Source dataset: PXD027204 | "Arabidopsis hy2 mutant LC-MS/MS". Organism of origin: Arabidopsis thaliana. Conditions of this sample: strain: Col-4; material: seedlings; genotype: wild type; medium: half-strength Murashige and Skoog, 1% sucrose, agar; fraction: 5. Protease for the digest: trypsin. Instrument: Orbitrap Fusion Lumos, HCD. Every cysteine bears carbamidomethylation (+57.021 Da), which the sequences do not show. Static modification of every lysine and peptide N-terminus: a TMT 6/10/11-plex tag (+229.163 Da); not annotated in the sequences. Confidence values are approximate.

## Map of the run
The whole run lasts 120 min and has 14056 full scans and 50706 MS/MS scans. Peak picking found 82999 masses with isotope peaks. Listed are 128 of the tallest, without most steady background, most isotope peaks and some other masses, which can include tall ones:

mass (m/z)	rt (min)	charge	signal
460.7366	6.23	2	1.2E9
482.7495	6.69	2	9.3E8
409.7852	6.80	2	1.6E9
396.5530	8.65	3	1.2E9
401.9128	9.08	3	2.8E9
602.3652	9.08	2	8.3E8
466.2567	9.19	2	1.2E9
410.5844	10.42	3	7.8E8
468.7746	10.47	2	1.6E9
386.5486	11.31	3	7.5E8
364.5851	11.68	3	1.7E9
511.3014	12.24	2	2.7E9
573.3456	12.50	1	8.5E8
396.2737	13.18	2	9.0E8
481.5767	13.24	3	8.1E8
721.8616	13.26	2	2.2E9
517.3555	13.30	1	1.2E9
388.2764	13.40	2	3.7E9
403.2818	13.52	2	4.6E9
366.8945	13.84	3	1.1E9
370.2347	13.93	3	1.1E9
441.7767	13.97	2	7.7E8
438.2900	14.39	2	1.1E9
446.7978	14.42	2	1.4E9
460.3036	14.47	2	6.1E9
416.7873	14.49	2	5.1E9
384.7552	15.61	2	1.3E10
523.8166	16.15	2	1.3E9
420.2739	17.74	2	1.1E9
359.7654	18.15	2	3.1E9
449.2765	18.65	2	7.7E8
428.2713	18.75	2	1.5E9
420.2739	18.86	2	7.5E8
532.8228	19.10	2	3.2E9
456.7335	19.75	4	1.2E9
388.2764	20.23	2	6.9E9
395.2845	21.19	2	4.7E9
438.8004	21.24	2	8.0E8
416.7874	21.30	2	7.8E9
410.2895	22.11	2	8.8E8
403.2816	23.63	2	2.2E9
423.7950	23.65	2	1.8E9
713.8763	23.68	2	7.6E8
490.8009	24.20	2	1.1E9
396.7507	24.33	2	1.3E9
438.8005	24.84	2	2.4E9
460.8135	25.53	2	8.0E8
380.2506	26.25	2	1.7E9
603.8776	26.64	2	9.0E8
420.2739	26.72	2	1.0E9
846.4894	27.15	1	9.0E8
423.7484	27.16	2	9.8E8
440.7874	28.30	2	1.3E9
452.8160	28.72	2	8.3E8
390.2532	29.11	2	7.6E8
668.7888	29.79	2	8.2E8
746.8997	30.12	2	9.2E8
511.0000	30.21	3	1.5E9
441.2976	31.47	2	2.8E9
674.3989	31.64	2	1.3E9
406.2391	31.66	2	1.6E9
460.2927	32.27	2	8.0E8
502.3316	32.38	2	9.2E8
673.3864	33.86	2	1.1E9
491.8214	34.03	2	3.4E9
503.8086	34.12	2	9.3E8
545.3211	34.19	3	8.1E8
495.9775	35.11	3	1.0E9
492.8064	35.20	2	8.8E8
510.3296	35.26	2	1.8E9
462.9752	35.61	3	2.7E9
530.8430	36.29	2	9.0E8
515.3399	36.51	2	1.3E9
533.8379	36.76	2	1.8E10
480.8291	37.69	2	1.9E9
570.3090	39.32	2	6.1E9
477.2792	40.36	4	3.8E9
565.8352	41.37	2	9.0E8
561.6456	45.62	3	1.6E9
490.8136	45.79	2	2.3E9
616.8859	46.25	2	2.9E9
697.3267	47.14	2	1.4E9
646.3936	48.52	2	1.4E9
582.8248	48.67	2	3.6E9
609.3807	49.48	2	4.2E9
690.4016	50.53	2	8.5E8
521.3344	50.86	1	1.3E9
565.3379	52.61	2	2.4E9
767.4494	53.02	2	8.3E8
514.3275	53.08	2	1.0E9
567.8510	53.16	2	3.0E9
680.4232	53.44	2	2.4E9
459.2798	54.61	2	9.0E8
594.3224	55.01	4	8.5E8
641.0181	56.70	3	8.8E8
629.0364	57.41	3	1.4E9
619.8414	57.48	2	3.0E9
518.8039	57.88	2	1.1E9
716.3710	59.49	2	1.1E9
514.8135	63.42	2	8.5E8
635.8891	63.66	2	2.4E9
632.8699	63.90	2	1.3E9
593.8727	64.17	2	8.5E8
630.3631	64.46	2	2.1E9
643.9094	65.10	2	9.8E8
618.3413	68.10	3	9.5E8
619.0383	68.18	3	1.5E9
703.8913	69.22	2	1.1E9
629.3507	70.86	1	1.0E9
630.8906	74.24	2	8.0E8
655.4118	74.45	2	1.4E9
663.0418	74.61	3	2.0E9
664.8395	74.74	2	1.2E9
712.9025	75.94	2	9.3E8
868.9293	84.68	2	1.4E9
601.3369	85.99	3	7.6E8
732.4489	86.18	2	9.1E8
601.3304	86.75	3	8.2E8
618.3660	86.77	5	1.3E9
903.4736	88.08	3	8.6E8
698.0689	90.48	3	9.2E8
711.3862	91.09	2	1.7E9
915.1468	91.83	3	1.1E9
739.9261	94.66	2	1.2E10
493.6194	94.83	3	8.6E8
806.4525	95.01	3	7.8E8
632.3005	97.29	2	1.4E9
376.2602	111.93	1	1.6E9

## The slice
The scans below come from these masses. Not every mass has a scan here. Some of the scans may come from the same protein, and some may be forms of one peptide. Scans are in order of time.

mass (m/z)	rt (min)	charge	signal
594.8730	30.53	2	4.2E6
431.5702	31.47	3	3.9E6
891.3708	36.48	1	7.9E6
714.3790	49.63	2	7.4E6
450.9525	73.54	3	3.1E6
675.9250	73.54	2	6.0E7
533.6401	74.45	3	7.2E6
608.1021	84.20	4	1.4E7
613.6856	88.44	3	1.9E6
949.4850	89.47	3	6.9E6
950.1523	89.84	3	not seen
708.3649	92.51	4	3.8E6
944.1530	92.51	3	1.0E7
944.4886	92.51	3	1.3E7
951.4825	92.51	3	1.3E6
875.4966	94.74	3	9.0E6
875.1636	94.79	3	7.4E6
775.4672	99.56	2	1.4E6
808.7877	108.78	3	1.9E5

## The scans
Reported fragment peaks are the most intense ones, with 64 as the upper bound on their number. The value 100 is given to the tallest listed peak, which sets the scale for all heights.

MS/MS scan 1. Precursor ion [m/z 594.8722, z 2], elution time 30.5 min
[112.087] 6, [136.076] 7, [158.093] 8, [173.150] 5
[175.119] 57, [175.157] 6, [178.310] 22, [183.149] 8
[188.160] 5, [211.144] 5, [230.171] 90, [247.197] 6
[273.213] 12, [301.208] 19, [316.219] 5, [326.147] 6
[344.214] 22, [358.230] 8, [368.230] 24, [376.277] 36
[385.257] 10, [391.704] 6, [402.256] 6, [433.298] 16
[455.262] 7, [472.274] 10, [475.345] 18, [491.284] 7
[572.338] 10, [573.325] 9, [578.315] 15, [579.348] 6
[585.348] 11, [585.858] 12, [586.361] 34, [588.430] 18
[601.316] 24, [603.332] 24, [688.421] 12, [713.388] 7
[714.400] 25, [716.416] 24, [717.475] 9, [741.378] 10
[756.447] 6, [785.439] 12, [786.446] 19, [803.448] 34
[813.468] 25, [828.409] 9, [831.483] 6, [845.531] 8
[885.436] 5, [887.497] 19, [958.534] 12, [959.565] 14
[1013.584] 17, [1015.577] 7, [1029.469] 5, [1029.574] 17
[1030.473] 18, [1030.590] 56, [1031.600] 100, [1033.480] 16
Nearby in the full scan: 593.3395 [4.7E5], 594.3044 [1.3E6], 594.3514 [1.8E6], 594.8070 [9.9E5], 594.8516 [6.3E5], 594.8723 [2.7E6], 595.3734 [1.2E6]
Identified fragments: 376.277 y1 +K; 301.208 b1 +A; 358.230 b2 +G; 603.332 b5 +TSG; 716.416 b6 +L; 813.468 b7 +P; 273.213 a1; 688.421 a6; 586.361 prec-17(2+); 230.171 intact tag
Best candidate: AGTSGLPK (confidence 0.55)
Source protein: a variant or close relative of ABC transporter B family member 17 (ABCB17, Q9LSJ6), if the peptide is right
Probably mixed in: GGFSYSGQR, charge 2, m/z 594.30; its peaks: 175.119 y1; 344.214 b2; 491.284 b3; 578.315 b4; 741.378 b5; 828.409 b6; 885.436 b7

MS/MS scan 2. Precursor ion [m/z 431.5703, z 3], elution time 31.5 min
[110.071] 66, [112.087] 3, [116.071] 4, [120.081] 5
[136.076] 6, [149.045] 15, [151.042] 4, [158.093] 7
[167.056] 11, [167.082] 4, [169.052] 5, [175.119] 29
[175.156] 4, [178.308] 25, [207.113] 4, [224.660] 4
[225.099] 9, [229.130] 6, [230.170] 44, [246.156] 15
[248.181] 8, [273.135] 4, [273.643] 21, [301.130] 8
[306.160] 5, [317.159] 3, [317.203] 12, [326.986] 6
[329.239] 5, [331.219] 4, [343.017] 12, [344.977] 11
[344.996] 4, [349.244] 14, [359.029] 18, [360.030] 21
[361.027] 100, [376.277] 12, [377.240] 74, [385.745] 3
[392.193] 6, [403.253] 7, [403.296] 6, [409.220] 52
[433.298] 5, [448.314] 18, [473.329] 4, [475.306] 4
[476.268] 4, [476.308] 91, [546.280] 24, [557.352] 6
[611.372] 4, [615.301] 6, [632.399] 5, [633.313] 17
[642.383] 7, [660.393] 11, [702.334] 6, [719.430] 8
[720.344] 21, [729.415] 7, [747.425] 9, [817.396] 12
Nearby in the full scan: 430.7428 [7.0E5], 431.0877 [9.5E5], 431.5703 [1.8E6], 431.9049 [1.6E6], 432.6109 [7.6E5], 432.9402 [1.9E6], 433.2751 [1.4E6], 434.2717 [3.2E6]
Identified fragments: 175.119 y1 +R; 246.156 y2 +A; 409.220 y3 +Y; 546.280 y4 +H; 273.643 y4(2+); 633.313 y5 +S; 317.159 y5(2+); 720.344 y6 +S; 817.396 y7 +P; 273.135 y7(3+); 306.160 y8(3+) +V; 377.240 b1 +F; 476.308 b2 +V; 660.393 b4 +PS; 747.425 b5 +S; 158.093 y1-17; 229.130 y2-17; 392.193 y3-17; 615.301 y5-18; 702.334 y6-18; 642.383 b4-18; 729.415 b5-18; 349.244 a1; 448.314 a2; 632.399 a4; 719.430 a5; 225.099 int. SH; 301.130 int. HY; 110.071 imm. H; 112.087 imm. R-17; 120.081 imm. F; 136.076 imm. Y; 230.170 intact tag
Best candidate: FVPSSHYAR (confidence 0.99)
Source protein: L-2-hydroxyglutarate dehydrogenase, mitochondrial (L2HGDH, Q9LES4)

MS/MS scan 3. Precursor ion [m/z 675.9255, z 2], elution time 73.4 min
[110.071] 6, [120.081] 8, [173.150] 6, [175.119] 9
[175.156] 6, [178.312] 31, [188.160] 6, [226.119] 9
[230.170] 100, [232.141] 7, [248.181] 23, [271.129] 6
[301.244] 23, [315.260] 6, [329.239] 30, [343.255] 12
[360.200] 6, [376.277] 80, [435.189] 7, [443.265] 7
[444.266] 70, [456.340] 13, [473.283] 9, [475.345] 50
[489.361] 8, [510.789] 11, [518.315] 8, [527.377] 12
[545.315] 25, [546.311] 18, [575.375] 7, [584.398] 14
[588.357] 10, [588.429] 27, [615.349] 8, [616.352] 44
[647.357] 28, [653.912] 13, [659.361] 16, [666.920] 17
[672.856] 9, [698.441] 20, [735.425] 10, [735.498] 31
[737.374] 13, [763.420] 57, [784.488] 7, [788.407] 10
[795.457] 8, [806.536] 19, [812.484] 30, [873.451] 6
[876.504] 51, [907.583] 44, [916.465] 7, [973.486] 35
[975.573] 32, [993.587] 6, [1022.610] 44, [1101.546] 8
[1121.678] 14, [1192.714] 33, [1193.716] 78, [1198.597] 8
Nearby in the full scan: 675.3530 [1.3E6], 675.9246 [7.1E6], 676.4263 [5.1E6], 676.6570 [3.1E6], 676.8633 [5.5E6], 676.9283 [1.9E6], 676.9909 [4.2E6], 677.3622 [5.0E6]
Identified fragments: 376.277 y1 +K; 475.345 y2 +V; 588.429 y3 +I; 735.498 y4 +F; 806.536 y5 +A; 907.583 y6 +T; 1022.610 y7 +D; 329.239 b1 +V; 444.266 b2 +D; 545.315 b3 +T; 616.352 b4 +A; 763.420 b5 +F; 876.504 b6 +I; 975.573 b7 +V; 301.244 a1; 588.357 a4; 735.425 a5; 666.920 prec-18(2+); 435.189 int. DTAF; 120.081 imm. F; 230.170 intact tag
Best candidate: VDTAFIVK (confidence 0.99)
Source protein: Biotin carboxylase, chloroplastic (CAC2, O04983)

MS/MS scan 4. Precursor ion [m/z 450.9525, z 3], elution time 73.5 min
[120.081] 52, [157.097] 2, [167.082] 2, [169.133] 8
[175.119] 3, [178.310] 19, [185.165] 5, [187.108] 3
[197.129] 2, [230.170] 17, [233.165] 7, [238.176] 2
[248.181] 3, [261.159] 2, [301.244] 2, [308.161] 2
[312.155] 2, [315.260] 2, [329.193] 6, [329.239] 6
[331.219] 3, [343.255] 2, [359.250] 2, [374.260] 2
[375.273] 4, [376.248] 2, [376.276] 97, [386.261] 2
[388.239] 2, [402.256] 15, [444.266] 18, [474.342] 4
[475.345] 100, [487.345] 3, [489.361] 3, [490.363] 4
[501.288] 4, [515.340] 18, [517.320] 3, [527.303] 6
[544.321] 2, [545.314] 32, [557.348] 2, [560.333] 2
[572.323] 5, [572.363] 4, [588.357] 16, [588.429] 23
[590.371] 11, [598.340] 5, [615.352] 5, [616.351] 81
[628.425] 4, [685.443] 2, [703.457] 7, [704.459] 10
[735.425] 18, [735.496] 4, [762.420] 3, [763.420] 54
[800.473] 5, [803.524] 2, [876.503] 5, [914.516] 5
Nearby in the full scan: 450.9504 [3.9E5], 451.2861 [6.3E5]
The same neutral mass as scan 3, in a different charge state and at about the same time. Recurring here: scan 3's b3, b4, b5, b6, y1, y2, y3 and y4.
Identified fragments: 376.276 y1 +K; 475.345 y2 +V; 238.176 y2(2+); 588.429 y3 +I; 735.496 y4 +F; 329.239 b1 +V; 444.266 b2 +D; 545.314 b3 +T; 616.351 b4 +A; 763.420 b5 +F; 876.503 b6 +I; 359.250 y1-17; 527.303 b3-18; 598.340 b4-18; 301.244 a1; 517.320 a3; 588.357 a4; 735.425 a5; 233.165 int. FI-28; 261.159 int. FI; 120.081 imm. F; 230.170 intact tag
Best candidate: VDTAFIVK (confidence 0.99)
Source protein: Biotin carboxylase, chloroplastic (CAC2, O04983)

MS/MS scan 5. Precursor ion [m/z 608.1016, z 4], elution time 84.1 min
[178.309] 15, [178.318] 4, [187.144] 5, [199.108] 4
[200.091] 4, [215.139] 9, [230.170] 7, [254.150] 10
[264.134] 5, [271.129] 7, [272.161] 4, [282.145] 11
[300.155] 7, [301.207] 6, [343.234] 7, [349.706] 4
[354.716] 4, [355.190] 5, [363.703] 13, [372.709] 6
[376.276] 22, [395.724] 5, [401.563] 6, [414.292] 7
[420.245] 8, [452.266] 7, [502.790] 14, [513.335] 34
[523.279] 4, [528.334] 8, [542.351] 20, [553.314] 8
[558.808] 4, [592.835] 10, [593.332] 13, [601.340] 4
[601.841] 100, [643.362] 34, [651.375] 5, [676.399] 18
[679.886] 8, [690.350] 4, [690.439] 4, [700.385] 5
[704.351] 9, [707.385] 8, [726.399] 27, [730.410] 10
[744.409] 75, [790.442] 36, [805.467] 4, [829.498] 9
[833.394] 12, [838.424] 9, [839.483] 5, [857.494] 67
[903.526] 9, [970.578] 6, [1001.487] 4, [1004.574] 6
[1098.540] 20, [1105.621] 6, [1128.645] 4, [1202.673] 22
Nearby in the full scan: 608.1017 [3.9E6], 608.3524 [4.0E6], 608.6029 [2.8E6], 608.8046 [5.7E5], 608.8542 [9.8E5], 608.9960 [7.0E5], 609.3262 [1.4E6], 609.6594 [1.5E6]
Identified fragments: 376.276 y1 +K; 513.335 y2 +H; 676.399 y3 +Y; 790.442 y4 +N; 395.724 y4(2+); 903.526 y5 +I; 452.266 y5(2+); 1004.574 y6 +T; 502.790 y6(2+); 1105.621 y7 +T; 553.314 y7(2+); 1202.673 y8 +P; 601.841 y8(2+); 401.563 y8(3+); 651.375 y9(2+) +V; 679.886 y10(2+) +G; 730.410 y11(2+) +T; 301.207 b1 +A; 414.292 b2 +L; 528.334 b3 +N; 643.362 b4 +D; 744.409 b5 +T; 857.494 b6 +I; 970.578 b7 +I; 1128.645 b9 +TG; 592.835 y8-18(2+); 593.332 y8-17(2+); 726.399 b5-18; 839.483 b6-18; 829.498 a6; 187.144 int. TI-28; 199.108 int. PT; 215.139 int. TI; 254.150 int. GVP; 272.161 int. ITG; 282.145 int. PTT-18; 300.155 int. PTT; 690.350 int. PTTINY; 230.170 intact tag
Best candidate: ALNDTIITGVPTTINYHK (confidence 0.99)
Source protein: Biotin carboxylase, chloroplastic (CAC2, O04983)

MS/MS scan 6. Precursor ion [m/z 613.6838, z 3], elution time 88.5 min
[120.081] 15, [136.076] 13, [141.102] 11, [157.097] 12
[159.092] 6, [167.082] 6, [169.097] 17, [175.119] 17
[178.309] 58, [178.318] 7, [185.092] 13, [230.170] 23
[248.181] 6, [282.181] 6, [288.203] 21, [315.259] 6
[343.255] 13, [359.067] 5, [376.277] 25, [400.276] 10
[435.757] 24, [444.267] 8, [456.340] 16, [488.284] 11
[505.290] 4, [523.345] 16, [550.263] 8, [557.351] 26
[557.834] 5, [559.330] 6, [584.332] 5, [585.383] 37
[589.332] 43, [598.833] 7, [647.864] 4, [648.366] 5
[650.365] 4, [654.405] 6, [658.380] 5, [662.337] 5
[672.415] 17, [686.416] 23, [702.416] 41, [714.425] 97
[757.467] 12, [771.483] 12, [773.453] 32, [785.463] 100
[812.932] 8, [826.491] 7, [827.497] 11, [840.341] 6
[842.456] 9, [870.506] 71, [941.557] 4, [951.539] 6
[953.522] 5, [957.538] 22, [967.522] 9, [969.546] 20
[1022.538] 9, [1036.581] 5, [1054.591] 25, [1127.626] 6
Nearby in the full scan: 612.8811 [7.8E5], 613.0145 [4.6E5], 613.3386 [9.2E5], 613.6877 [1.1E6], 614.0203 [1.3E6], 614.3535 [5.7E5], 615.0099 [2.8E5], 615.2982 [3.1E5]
Identified fragments: 175.119 y1 +R; 288.203 y2 +L; 488.284 y4 +AE; 589.332 y5 +T; 702.416 y6 +L; 773.453 y7 +A; 870.506 y8 +P; 435.757 y8(2+); 957.538 y9 +S; 1054.591 y10 +P; 343.255 b1 +L; 456.340 b2 +L; 585.383 b3 +E; 714.425 b4 +E; 785.463 b5 +A; 969.546 b7 +PS; 1036.581 y10-18; 951.539 b7-18; 315.259 a1; 757.467 a5; 941.557 a7; 141.102 int. AP-28; 157.097 int. PS-28; 167.082 int. PS-18; 169.097 int. AP; 185.092 int. PS; 282.181 int. PAL; 230.170 intact tag
Best candidate: LLEEAPSPALTAELR (confidence 0.90)
Source protein: Biotin carboxylase, chloroplastic (CAC2, O04983)

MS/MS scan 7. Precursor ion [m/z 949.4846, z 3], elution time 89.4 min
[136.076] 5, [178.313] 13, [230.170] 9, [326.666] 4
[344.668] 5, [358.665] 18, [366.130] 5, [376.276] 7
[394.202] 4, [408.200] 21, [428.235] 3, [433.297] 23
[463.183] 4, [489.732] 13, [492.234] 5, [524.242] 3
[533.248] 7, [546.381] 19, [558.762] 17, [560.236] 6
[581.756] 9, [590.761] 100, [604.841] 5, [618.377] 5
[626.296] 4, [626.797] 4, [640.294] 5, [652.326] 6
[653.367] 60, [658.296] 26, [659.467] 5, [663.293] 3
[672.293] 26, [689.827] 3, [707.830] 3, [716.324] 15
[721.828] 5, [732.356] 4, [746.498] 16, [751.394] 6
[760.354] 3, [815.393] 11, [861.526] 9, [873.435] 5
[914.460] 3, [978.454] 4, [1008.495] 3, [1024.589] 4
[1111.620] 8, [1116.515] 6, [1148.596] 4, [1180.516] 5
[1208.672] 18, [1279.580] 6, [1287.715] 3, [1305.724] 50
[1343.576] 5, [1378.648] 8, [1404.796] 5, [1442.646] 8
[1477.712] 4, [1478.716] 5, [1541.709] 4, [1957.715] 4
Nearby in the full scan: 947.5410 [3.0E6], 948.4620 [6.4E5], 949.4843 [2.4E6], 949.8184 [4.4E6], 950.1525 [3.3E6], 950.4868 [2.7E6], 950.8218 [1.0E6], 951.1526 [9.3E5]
Identified fragments: 376.276 y1 +K; 433.297 y2 +G; 546.381 y3 +L; 659.467 y4 +L; 746.498 y5 +S; 861.526 y6 +D; 1024.589 y7 +Y; 1111.620 y8 +S; 1208.672 y9 +P; 604.841 y9(2+); 1305.724 y10 +P; 653.367 y10(2+); 1404.796 y11 +V; 492.234 b2 +M(+15.99)D; 716.324 b4 +SH; 358.665 b4(2+); 815.393 b5 +V; 408.200 b5(2+); 978.454 b6 +Y; 489.732 b6(2+); 533.248 b7(2+) +S; 1180.516 b8 +D; 590.761 b8(2+); 1343.576 b9 +Y; 672.293 b9(2+); 1442.646 b10 +V; 721.828 b10(2+); 1541.709 b11 +V; 1287.715 y10-18; 428.235 b2-64; 652.326 b4-64; 751.394 b5-64; 914.460 b6-64; 524.242 b7-18(2+); 1116.515 b8-64; 581.756 b8-18(2+); 1279.580 b9-64; 663.293 b9-18(2+); 1378.648 b10-64; 1477.712 b11-64; 366.130 int. YSD; 463.183 int. PSYD; 560.236 int. PPSYD; 136.076 imm. Y; 230.170 intact tag; 1478.716 b11-64 M+1
Best candidate: M(+15.99)DSHVYSDYVVPPSYDSLLGK (confidence 0.99)
Source protein: Biotin carboxylase, chloroplastic (CAC2, O04983)

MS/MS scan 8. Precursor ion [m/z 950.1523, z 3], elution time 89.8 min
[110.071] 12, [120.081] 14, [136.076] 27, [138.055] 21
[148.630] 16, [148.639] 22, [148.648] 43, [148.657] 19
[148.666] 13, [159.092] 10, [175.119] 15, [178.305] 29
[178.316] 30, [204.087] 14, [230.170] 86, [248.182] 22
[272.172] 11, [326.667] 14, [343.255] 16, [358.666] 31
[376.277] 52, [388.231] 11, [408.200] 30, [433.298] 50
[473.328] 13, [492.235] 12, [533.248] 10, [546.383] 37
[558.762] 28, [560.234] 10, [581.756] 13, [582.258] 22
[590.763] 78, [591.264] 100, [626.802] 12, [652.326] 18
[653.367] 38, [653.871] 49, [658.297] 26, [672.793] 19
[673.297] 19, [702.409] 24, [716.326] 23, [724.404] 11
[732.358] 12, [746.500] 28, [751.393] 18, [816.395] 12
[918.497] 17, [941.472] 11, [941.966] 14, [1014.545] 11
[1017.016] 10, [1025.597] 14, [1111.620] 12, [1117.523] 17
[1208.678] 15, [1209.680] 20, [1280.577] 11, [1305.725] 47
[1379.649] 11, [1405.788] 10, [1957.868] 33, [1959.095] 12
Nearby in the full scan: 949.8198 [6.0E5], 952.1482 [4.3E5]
Identified fragments: 376.277 y1 +K; 433.298 y2 +G; 546.383 y3 +L; 746.500 y5 +SL; 1111.620 y8 +SYD; 1208.678 y9 +P; 1305.725 y10 +P; 653.367 y10(2+); 492.235 b2 +M(+15.99)D; 716.326 b4 +SH; 358.666 b4(2+); 408.200 b5(2+) +V; 533.248 b7(2+) +YS; 590.763 b8(2+) +D; 652.326 b4-64; 751.393 b5-64; 581.756 b8-18(2+); 560.234 int. PPSYD; 110.071 imm. H; 136.076 imm. Y; 230.170 intact tag; 582.258 b8-18(2+) M+1; 591.264 b8(2+) M+1; 653.871 y10(2+) M+1; 1209.680 y9 M+1
Best candidate: M(+15.99)DSHVYSDYVVPPSYDSLLGK isolated at M+2 (confidence 0.99)
Source protein: Biotin carboxylase, chloroplastic (CAC2, O04983)

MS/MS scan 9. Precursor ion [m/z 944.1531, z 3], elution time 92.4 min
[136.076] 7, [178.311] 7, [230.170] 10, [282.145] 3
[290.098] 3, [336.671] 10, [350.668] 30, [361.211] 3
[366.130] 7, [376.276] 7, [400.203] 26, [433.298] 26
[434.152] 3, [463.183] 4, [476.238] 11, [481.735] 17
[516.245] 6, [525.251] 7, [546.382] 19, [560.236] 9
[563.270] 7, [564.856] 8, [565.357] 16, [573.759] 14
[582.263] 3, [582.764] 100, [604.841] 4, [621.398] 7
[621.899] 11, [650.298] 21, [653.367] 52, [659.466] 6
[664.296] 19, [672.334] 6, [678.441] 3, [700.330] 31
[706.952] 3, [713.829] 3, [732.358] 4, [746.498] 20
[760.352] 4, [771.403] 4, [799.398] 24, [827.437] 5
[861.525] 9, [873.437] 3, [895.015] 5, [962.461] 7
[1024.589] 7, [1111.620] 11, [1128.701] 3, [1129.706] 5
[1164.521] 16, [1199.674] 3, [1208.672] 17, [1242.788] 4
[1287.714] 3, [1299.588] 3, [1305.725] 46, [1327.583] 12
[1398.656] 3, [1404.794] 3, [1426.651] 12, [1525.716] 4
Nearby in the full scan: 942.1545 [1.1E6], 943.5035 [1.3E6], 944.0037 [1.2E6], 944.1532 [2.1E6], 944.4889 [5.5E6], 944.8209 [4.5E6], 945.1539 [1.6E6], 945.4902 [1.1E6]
Relative to scan 7, this peptide measures about 15.99 Da lighter. Recurring here: that scan's y6, y7, y8, y9, y9(2+), y10, y10(2+) and y11. Moved by the same mass, divided by the ion's charge: that scan's b2 to 476.238, b4 to 700.330, b4(2+) to 350.668, b5 to 799.398, b5(2+) to 400.203.
Identified fragments: 376.276 y1 +K; 433.298 y2 +G; 546.382 y3 +L; 659.466 y4 +L; 746.498 y5 +S; 861.525 y6 +D; 1024.589 y7 +Y; 1111.620 y8 +S; 1208.672 y9 +P; 604.841 y9(2+); 1305.725 y10 +P; 653.367 y10(2+); 1404.794 y11 +V; 361.211 b1 +M; 476.238 b2 +D; 563.270 b3 +S; 700.330 b4 +H; 350.668 b4(2+); 799.398 b5 +V; 400.203 b5(2+); 962.461 b6 +Y; 481.735 b6(2+); 525.251 b7(2+) +S; 1164.521 b8 +D; 582.764 b8(2+); 1327.583 b9 +Y; 664.296 b9(2+); 1426.651 b10 +V; 713.829 b10(2+); 1525.716 b11 +V; 1287.714 y10-18; 516.245 b7-18(2+); 573.759 b8-18(2+); 672.334 a4; 771.403 a5; 1299.588 a9; 1398.656 a10; 282.145 int. PPS; 366.130 int. YSD; 463.183 int. PSYD; 560.236 int. PPSYD; 136.076 imm. Y; 230.170 intact tag
Best candidate: MDSHVYSDYVVPPSYDSLLGK (confidence 0.99)
Source protein: Biotin carboxylase, chloroplastic (CAC2, O04983)

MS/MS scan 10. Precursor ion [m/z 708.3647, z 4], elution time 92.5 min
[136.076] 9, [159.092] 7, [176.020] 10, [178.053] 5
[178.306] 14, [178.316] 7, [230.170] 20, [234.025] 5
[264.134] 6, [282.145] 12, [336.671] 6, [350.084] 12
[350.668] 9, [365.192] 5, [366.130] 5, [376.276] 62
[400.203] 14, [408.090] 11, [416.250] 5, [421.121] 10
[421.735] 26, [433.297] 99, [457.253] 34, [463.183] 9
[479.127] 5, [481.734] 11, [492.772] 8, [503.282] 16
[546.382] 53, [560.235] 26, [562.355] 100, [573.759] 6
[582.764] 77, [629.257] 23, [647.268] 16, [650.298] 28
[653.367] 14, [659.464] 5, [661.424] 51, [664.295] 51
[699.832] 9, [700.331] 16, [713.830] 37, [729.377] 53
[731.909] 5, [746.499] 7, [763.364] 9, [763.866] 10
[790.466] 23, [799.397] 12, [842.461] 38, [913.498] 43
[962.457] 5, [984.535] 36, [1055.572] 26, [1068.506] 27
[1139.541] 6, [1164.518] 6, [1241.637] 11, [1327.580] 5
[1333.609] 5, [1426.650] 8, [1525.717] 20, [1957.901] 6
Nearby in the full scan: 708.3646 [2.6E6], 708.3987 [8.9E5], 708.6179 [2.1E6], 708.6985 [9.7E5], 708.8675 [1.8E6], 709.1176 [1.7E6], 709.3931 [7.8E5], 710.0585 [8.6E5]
Same neutral mass as scan 9, in a different charge state and at about the same time. Shared peaks include that scan's b10(2+), b11, y1, y2, y3, y4, y5 and y10(2+).
Identified fragments: 376.276 y1 +K; 433.297 y2 +G; 546.382 y3 +L; 659.464 y4 +L; 746.499 y5 +S; 653.367 y10(2+); 700.331 b4; 350.668 b4(2+); 799.397 b5 +V; 400.203 b5(2+); 962.457 b6 +Y; 481.734 b6(2+); 1164.518 b8 +SD; 582.764 b8(2+); 1327.580 b9 +Y; 664.295 b9(2+); 1426.650 b10 +V; 713.830 b10(2+); 1525.717 b11 +V; 763.364 b11(2+); 573.759 b8-18(2+); 264.134 int. PPS-18; 282.145 int. PPS; 366.130 int. YSD; 463.183 int. PSYD; 560.235 int. PPSYD; 647.268 int. PPSYDS; 136.076 imm. Y; 230.170 intact tag; 763.866 b11(2+) M+1
Best candidate: MDSHVYSDYVVPPSYDSLLGK (confidence 0.99)
Source protein: Biotin carboxylase, chloroplastic (CAC2, O04983)

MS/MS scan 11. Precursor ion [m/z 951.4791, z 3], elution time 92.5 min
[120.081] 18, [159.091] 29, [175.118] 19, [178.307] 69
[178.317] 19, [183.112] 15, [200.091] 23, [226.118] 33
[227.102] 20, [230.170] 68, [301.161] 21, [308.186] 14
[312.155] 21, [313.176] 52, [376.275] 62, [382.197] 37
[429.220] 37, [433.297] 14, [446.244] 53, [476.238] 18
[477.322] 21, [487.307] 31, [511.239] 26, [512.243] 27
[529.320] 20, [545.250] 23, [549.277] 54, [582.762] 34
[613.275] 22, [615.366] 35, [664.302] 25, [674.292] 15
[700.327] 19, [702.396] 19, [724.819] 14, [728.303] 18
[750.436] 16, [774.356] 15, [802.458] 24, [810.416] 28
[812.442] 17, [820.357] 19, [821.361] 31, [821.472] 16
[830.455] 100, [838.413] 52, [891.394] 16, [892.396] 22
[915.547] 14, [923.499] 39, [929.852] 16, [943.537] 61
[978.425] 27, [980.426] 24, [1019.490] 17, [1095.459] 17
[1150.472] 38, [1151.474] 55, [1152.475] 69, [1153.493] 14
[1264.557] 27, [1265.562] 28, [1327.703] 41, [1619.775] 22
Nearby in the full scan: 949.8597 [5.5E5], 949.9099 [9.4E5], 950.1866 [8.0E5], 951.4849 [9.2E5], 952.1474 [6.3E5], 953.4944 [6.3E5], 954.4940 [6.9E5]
Identified fragments: 376.275 y1 +K; 433.297 y2 +G; 1327.703 y10; 476.238 b2 +MD; 700.327 b4 +SH; 582.762 b8(2+); 230.170 intact tag
Best candidate: MDSHVYSDYVVPPSYDSLLGK with a sodium ion in place of a proton (+21.982 Da); the site is not settled (confidence 0.40)
Source protein: Biotin carboxylase, chloroplastic (CAC2, O04983), if the peptide is right

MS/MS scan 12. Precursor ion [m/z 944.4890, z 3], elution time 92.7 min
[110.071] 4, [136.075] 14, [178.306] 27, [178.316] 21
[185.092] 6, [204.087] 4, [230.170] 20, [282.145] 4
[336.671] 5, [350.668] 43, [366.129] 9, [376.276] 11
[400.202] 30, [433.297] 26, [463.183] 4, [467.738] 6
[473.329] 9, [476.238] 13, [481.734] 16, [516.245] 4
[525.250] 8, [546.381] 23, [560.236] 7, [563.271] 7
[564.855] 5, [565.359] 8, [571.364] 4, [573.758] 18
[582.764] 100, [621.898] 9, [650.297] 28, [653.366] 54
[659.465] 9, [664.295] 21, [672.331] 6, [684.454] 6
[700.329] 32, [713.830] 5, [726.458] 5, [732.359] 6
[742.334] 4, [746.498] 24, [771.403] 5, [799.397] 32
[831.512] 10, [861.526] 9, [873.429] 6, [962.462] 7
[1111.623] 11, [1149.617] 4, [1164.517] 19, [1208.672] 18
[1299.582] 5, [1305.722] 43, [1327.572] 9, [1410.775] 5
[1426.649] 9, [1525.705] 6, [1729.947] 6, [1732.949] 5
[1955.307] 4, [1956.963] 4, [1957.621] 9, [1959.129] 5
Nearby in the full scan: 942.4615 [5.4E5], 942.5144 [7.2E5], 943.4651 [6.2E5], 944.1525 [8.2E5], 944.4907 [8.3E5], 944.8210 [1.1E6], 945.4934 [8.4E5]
Identified fragments: 376.276 y1 +K; 433.297 y2 +G; 546.381 y3 +L; 659.465 y4 +L; 746.498 y5 +S; 861.526 y6 +D; 1111.623 y8 +SY; 1208.672 y9 +P; 1305.722 y10 +P; 653.366 y10(2+); 476.238 b2 +MD; 563.271 b3 +S; 700.329 b4 +H; 350.668 b4(2+); 799.397 b5 +V; 400.202 b5(2+); 962.462 b6 +Y; 481.734 b6(2+); 525.250 b7(2+) +S; 1164.517 b8 +D; 582.764 b8(2+); 1327.572 b9 +Y; 664.295 b9(2+); 1426.649 b10 +V; 713.830 b10(2+); 516.245 b7-18(2+); 573.758 b8-18(2+); 672.331 a4; 771.403 a5; 1299.582 a9; 185.092 int. PS; 282.145 int. PPS; 366.129 int. YSD; 463.183 int. PSYD; 560.236 int. PPSYD; 110.071 imm. H; 136.075 imm. Y; 230.170 intact tag
Best candidate: MDSHVYSDYVVPPSYDSLLGK isolated at M+1 (confidence 0.99)
Source protein: Biotin carboxylase, chloroplastic (CAC2, O04983)

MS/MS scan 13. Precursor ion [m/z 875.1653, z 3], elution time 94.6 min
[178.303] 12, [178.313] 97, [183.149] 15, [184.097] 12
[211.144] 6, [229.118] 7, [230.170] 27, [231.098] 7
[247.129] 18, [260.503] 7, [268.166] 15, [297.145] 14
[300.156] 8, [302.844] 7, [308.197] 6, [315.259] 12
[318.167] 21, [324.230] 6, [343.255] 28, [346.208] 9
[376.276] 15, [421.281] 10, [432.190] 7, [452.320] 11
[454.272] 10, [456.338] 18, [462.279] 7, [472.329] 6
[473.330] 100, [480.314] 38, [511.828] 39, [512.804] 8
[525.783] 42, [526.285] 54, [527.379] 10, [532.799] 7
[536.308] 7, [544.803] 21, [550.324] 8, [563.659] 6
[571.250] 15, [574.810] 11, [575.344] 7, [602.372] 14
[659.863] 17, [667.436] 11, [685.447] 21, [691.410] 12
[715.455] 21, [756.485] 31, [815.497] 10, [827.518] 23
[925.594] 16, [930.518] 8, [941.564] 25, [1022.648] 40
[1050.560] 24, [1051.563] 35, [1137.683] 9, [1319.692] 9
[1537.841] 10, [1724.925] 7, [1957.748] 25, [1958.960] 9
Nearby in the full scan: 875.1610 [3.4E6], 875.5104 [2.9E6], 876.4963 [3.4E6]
Identified fragments: 376.276 y1 +K; 473.330 y2 +P; 602.372 y3 +E; 715.455 y4 +L; 925.594 y6 +PI; 1022.648 y7 +P; 511.828 y7(2+); 1137.683 y8 +D; 343.255 b1 +I; 456.338 b2 +I; 527.379 b3 +A; 685.447 b5 +GT; 756.485 b6 +A; 827.518 b7 +A; 941.564 b8 +N; 667.436 b5-18; 1537.841 b14-64; 315.259 a1; 308.197 int. PPI; 324.230 int. PIL; 421.281 int. PPIL; 432.190 int. NM(+15.99)GI; 550.324 int. PPILE; 230.170 intact tag
Best candidate: IIAGTAANM(+15.99)GIDIDPPILEPK (confidence 0.99)
Source protein: Large ribosomal subunit protein uL11c (RPL11, Q9MAP3)

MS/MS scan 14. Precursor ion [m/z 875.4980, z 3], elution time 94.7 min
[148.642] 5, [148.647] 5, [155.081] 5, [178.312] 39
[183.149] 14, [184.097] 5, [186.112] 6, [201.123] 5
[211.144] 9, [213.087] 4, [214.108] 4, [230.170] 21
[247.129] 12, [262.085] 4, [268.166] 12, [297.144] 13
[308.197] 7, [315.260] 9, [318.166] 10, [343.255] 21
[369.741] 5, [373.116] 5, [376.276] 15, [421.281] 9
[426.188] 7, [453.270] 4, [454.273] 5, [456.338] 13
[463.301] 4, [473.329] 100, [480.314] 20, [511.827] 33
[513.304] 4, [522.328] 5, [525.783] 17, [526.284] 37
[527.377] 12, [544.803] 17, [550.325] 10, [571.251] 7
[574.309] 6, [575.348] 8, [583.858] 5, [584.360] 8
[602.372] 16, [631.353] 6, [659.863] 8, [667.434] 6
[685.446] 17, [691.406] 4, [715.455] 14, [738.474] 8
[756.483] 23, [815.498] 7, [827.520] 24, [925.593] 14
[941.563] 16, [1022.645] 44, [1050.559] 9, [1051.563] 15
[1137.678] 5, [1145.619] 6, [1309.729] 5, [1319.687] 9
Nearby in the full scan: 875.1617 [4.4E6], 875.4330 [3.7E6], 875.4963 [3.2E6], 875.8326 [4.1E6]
Identified fragments: 376.276 y1 +K; 473.329 y2 +P; 602.372 y3 +E; 715.455 y4 +L; 925.593 y6 +PI; 463.301 y6(2+); 1022.645 y7 +P; 511.827 y7(2+); 1137.678 y8 +D; 343.255 b1 +I; 456.338 b2 +I; 527.377 b3 +A; 685.446 b5 +GT; 756.483 b6 +A; 827.520 b7 +A; 941.563 b8 +N; 1145.619 b10 +M(+15.99)G; 584.360 y3-18; 667.434 b5-18; 738.474 b6-18; 1309.729 b12-64; 315.260 a1; 183.149 int. PI-28; 211.144 int. PI; 213.087 int. DP; 262.085 int. NM(+15.99); 308.197 int. PPI; 421.281 int. PPIL; 453.270 int. PILE; 550.325 int. PPILE; 230.170 intact tag
Best candidate: IIAGTAANM(+15.99)GIDIDPPILEPK isolated at M+1 (confidence 0.99)
Source protein: Large ribosomal subunit protein uL11c (RPL11, Q9MAP3)

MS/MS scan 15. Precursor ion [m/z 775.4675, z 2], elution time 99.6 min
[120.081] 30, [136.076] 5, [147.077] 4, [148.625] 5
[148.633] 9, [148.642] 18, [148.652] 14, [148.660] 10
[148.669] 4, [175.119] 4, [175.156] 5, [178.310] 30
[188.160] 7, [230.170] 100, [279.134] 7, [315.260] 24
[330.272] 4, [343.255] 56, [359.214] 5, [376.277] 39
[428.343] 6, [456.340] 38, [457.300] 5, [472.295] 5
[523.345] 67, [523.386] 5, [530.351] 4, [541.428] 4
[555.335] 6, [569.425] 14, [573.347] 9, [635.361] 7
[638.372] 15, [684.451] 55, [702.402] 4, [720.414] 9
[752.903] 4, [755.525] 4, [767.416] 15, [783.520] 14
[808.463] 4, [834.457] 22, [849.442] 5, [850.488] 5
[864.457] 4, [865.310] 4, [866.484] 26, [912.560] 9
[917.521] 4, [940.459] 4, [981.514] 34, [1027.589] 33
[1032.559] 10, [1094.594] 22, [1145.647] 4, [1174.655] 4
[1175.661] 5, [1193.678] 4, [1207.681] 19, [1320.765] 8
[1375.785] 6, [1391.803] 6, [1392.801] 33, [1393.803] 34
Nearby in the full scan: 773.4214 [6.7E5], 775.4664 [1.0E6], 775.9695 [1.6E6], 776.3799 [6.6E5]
Identified fragments: 376.277 y1 +K; 523.345 y2 +F; 638.372 y3 +D; 767.416 y4 +E; 866.484 y5 +V; 981.514 y6 +D; 1094.594 y7 +L; 1207.681 y8 +I; 343.255 b1 +L; 456.340 b2 +I; 569.425 b3 +L; 684.451 b4 +D; 783.520 b5 +V; 912.560 b6 +E; 1027.589 b7 +D; 1174.655 b8 +F; 315.260 a1; 428.343 a2; 541.428 a3; 755.525 a5; 120.081 imm. F; 230.170 intact tag; 1175.661 b8 M+1
Best candidate: LILDVEDFK (confidence 0.99)
Source protein: Biotin carboxylase, chloroplastic (CAC2, O04983)

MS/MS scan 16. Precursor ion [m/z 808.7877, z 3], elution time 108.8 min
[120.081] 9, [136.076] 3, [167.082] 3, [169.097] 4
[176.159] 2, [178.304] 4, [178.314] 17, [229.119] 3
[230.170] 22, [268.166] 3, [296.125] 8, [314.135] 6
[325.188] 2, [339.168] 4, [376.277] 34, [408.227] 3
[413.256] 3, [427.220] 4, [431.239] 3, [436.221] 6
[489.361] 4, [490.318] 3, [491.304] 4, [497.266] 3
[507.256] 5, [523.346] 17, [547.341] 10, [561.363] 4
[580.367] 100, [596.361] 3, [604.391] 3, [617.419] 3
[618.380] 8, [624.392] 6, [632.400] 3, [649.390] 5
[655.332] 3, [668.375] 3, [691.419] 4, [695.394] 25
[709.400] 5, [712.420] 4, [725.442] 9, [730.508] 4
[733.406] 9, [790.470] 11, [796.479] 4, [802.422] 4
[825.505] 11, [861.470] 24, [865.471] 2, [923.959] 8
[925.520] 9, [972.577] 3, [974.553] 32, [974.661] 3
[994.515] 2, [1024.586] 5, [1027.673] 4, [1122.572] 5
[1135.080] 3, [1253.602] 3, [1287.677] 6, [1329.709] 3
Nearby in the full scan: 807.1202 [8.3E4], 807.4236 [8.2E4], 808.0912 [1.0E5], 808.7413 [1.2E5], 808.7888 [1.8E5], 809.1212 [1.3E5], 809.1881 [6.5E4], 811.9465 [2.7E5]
Identified fragments: 376.277 y1 +K; 491.304 y2 +D; 604.391 y3 +I; 691.419 y4 +S; 655.332 b3 +FYD; 865.471 b5 +PL; 1122.572 b8 +AGE; 120.081 imm. F; 136.076 imm. Y; 230.170 intact tag
Best candidate: FYDPLAGEILIDGVSIDK isolated at M+1 (confidence 0.45); else FYDPIAGEILIDGVSIDK isolated at M+1 (confidence 0.45)
Source protein: ABC transporter B family member 17 (ABCB17, Q9LSJ6) (or a close relative)

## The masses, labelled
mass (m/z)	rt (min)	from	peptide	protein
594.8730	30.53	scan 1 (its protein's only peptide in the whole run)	AGTSGLPK (uncertain)	a variant or close relative of ABCB17, if the peptide is right (rests on one peptide)
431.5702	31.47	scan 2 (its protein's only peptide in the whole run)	FVPSSHYAR	L2HGDH (rests on one peptide)
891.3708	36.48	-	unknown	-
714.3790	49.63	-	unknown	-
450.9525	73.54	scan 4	VDTAFIVK	CAC2
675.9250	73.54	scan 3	VDTAFIVK	CAC2
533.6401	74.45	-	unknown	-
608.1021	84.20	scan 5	ALNDTIITGVPTTINYHK	CAC2
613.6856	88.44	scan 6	LLEEAPSPALTAELR	CAC2
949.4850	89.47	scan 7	M(+15.99)DSHVYSDYVVPPSYDSLLGK	CAC2
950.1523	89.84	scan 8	M(+15.99)DSHVYSDYVVPPSYDSLLGK isolated at M+2	CAC2
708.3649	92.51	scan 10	MDSHVYSDYVVPPSYDSLLGK	CAC2
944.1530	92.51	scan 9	MDSHVYSDYVVPPSYDSLLGK	CAC2
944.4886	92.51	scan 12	MDSHVYSDYVVPPSYDSLLGK isolated at M+1	CAC2
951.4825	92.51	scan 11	MDSHVYSDYVVPPSYDSLLGK with a sodium ion in place of a proton (+21.982 Da) (unlocalised) (only a guess)	CAC2, if the peptide is right
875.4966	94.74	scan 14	IIAGTAANM(+15.99)GIDIDPPILEPK isolated at M+1	RPL11
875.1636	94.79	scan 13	IIAGTAANM(+15.99)GIDIDPPILEPK	RPL11
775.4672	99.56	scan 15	LILDVEDFK	CAC2
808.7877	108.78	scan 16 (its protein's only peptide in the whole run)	FYDPLAGEILIDGVSIDK isolated at M+1 (I or L uncertain)	ABCB17 (or a close relative) (rests on one peptide)

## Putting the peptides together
- Scans 3, 4, 5, 6, 7, 8, 9, 10, 12 and 15: 5 peptides of Biotin carboxylase, chloroplastic (CAC2, O04983). These scans cover residues 310-324, 440-460, 478-504 and 508-515 of its 537 residues. Scan 11 may belong here too.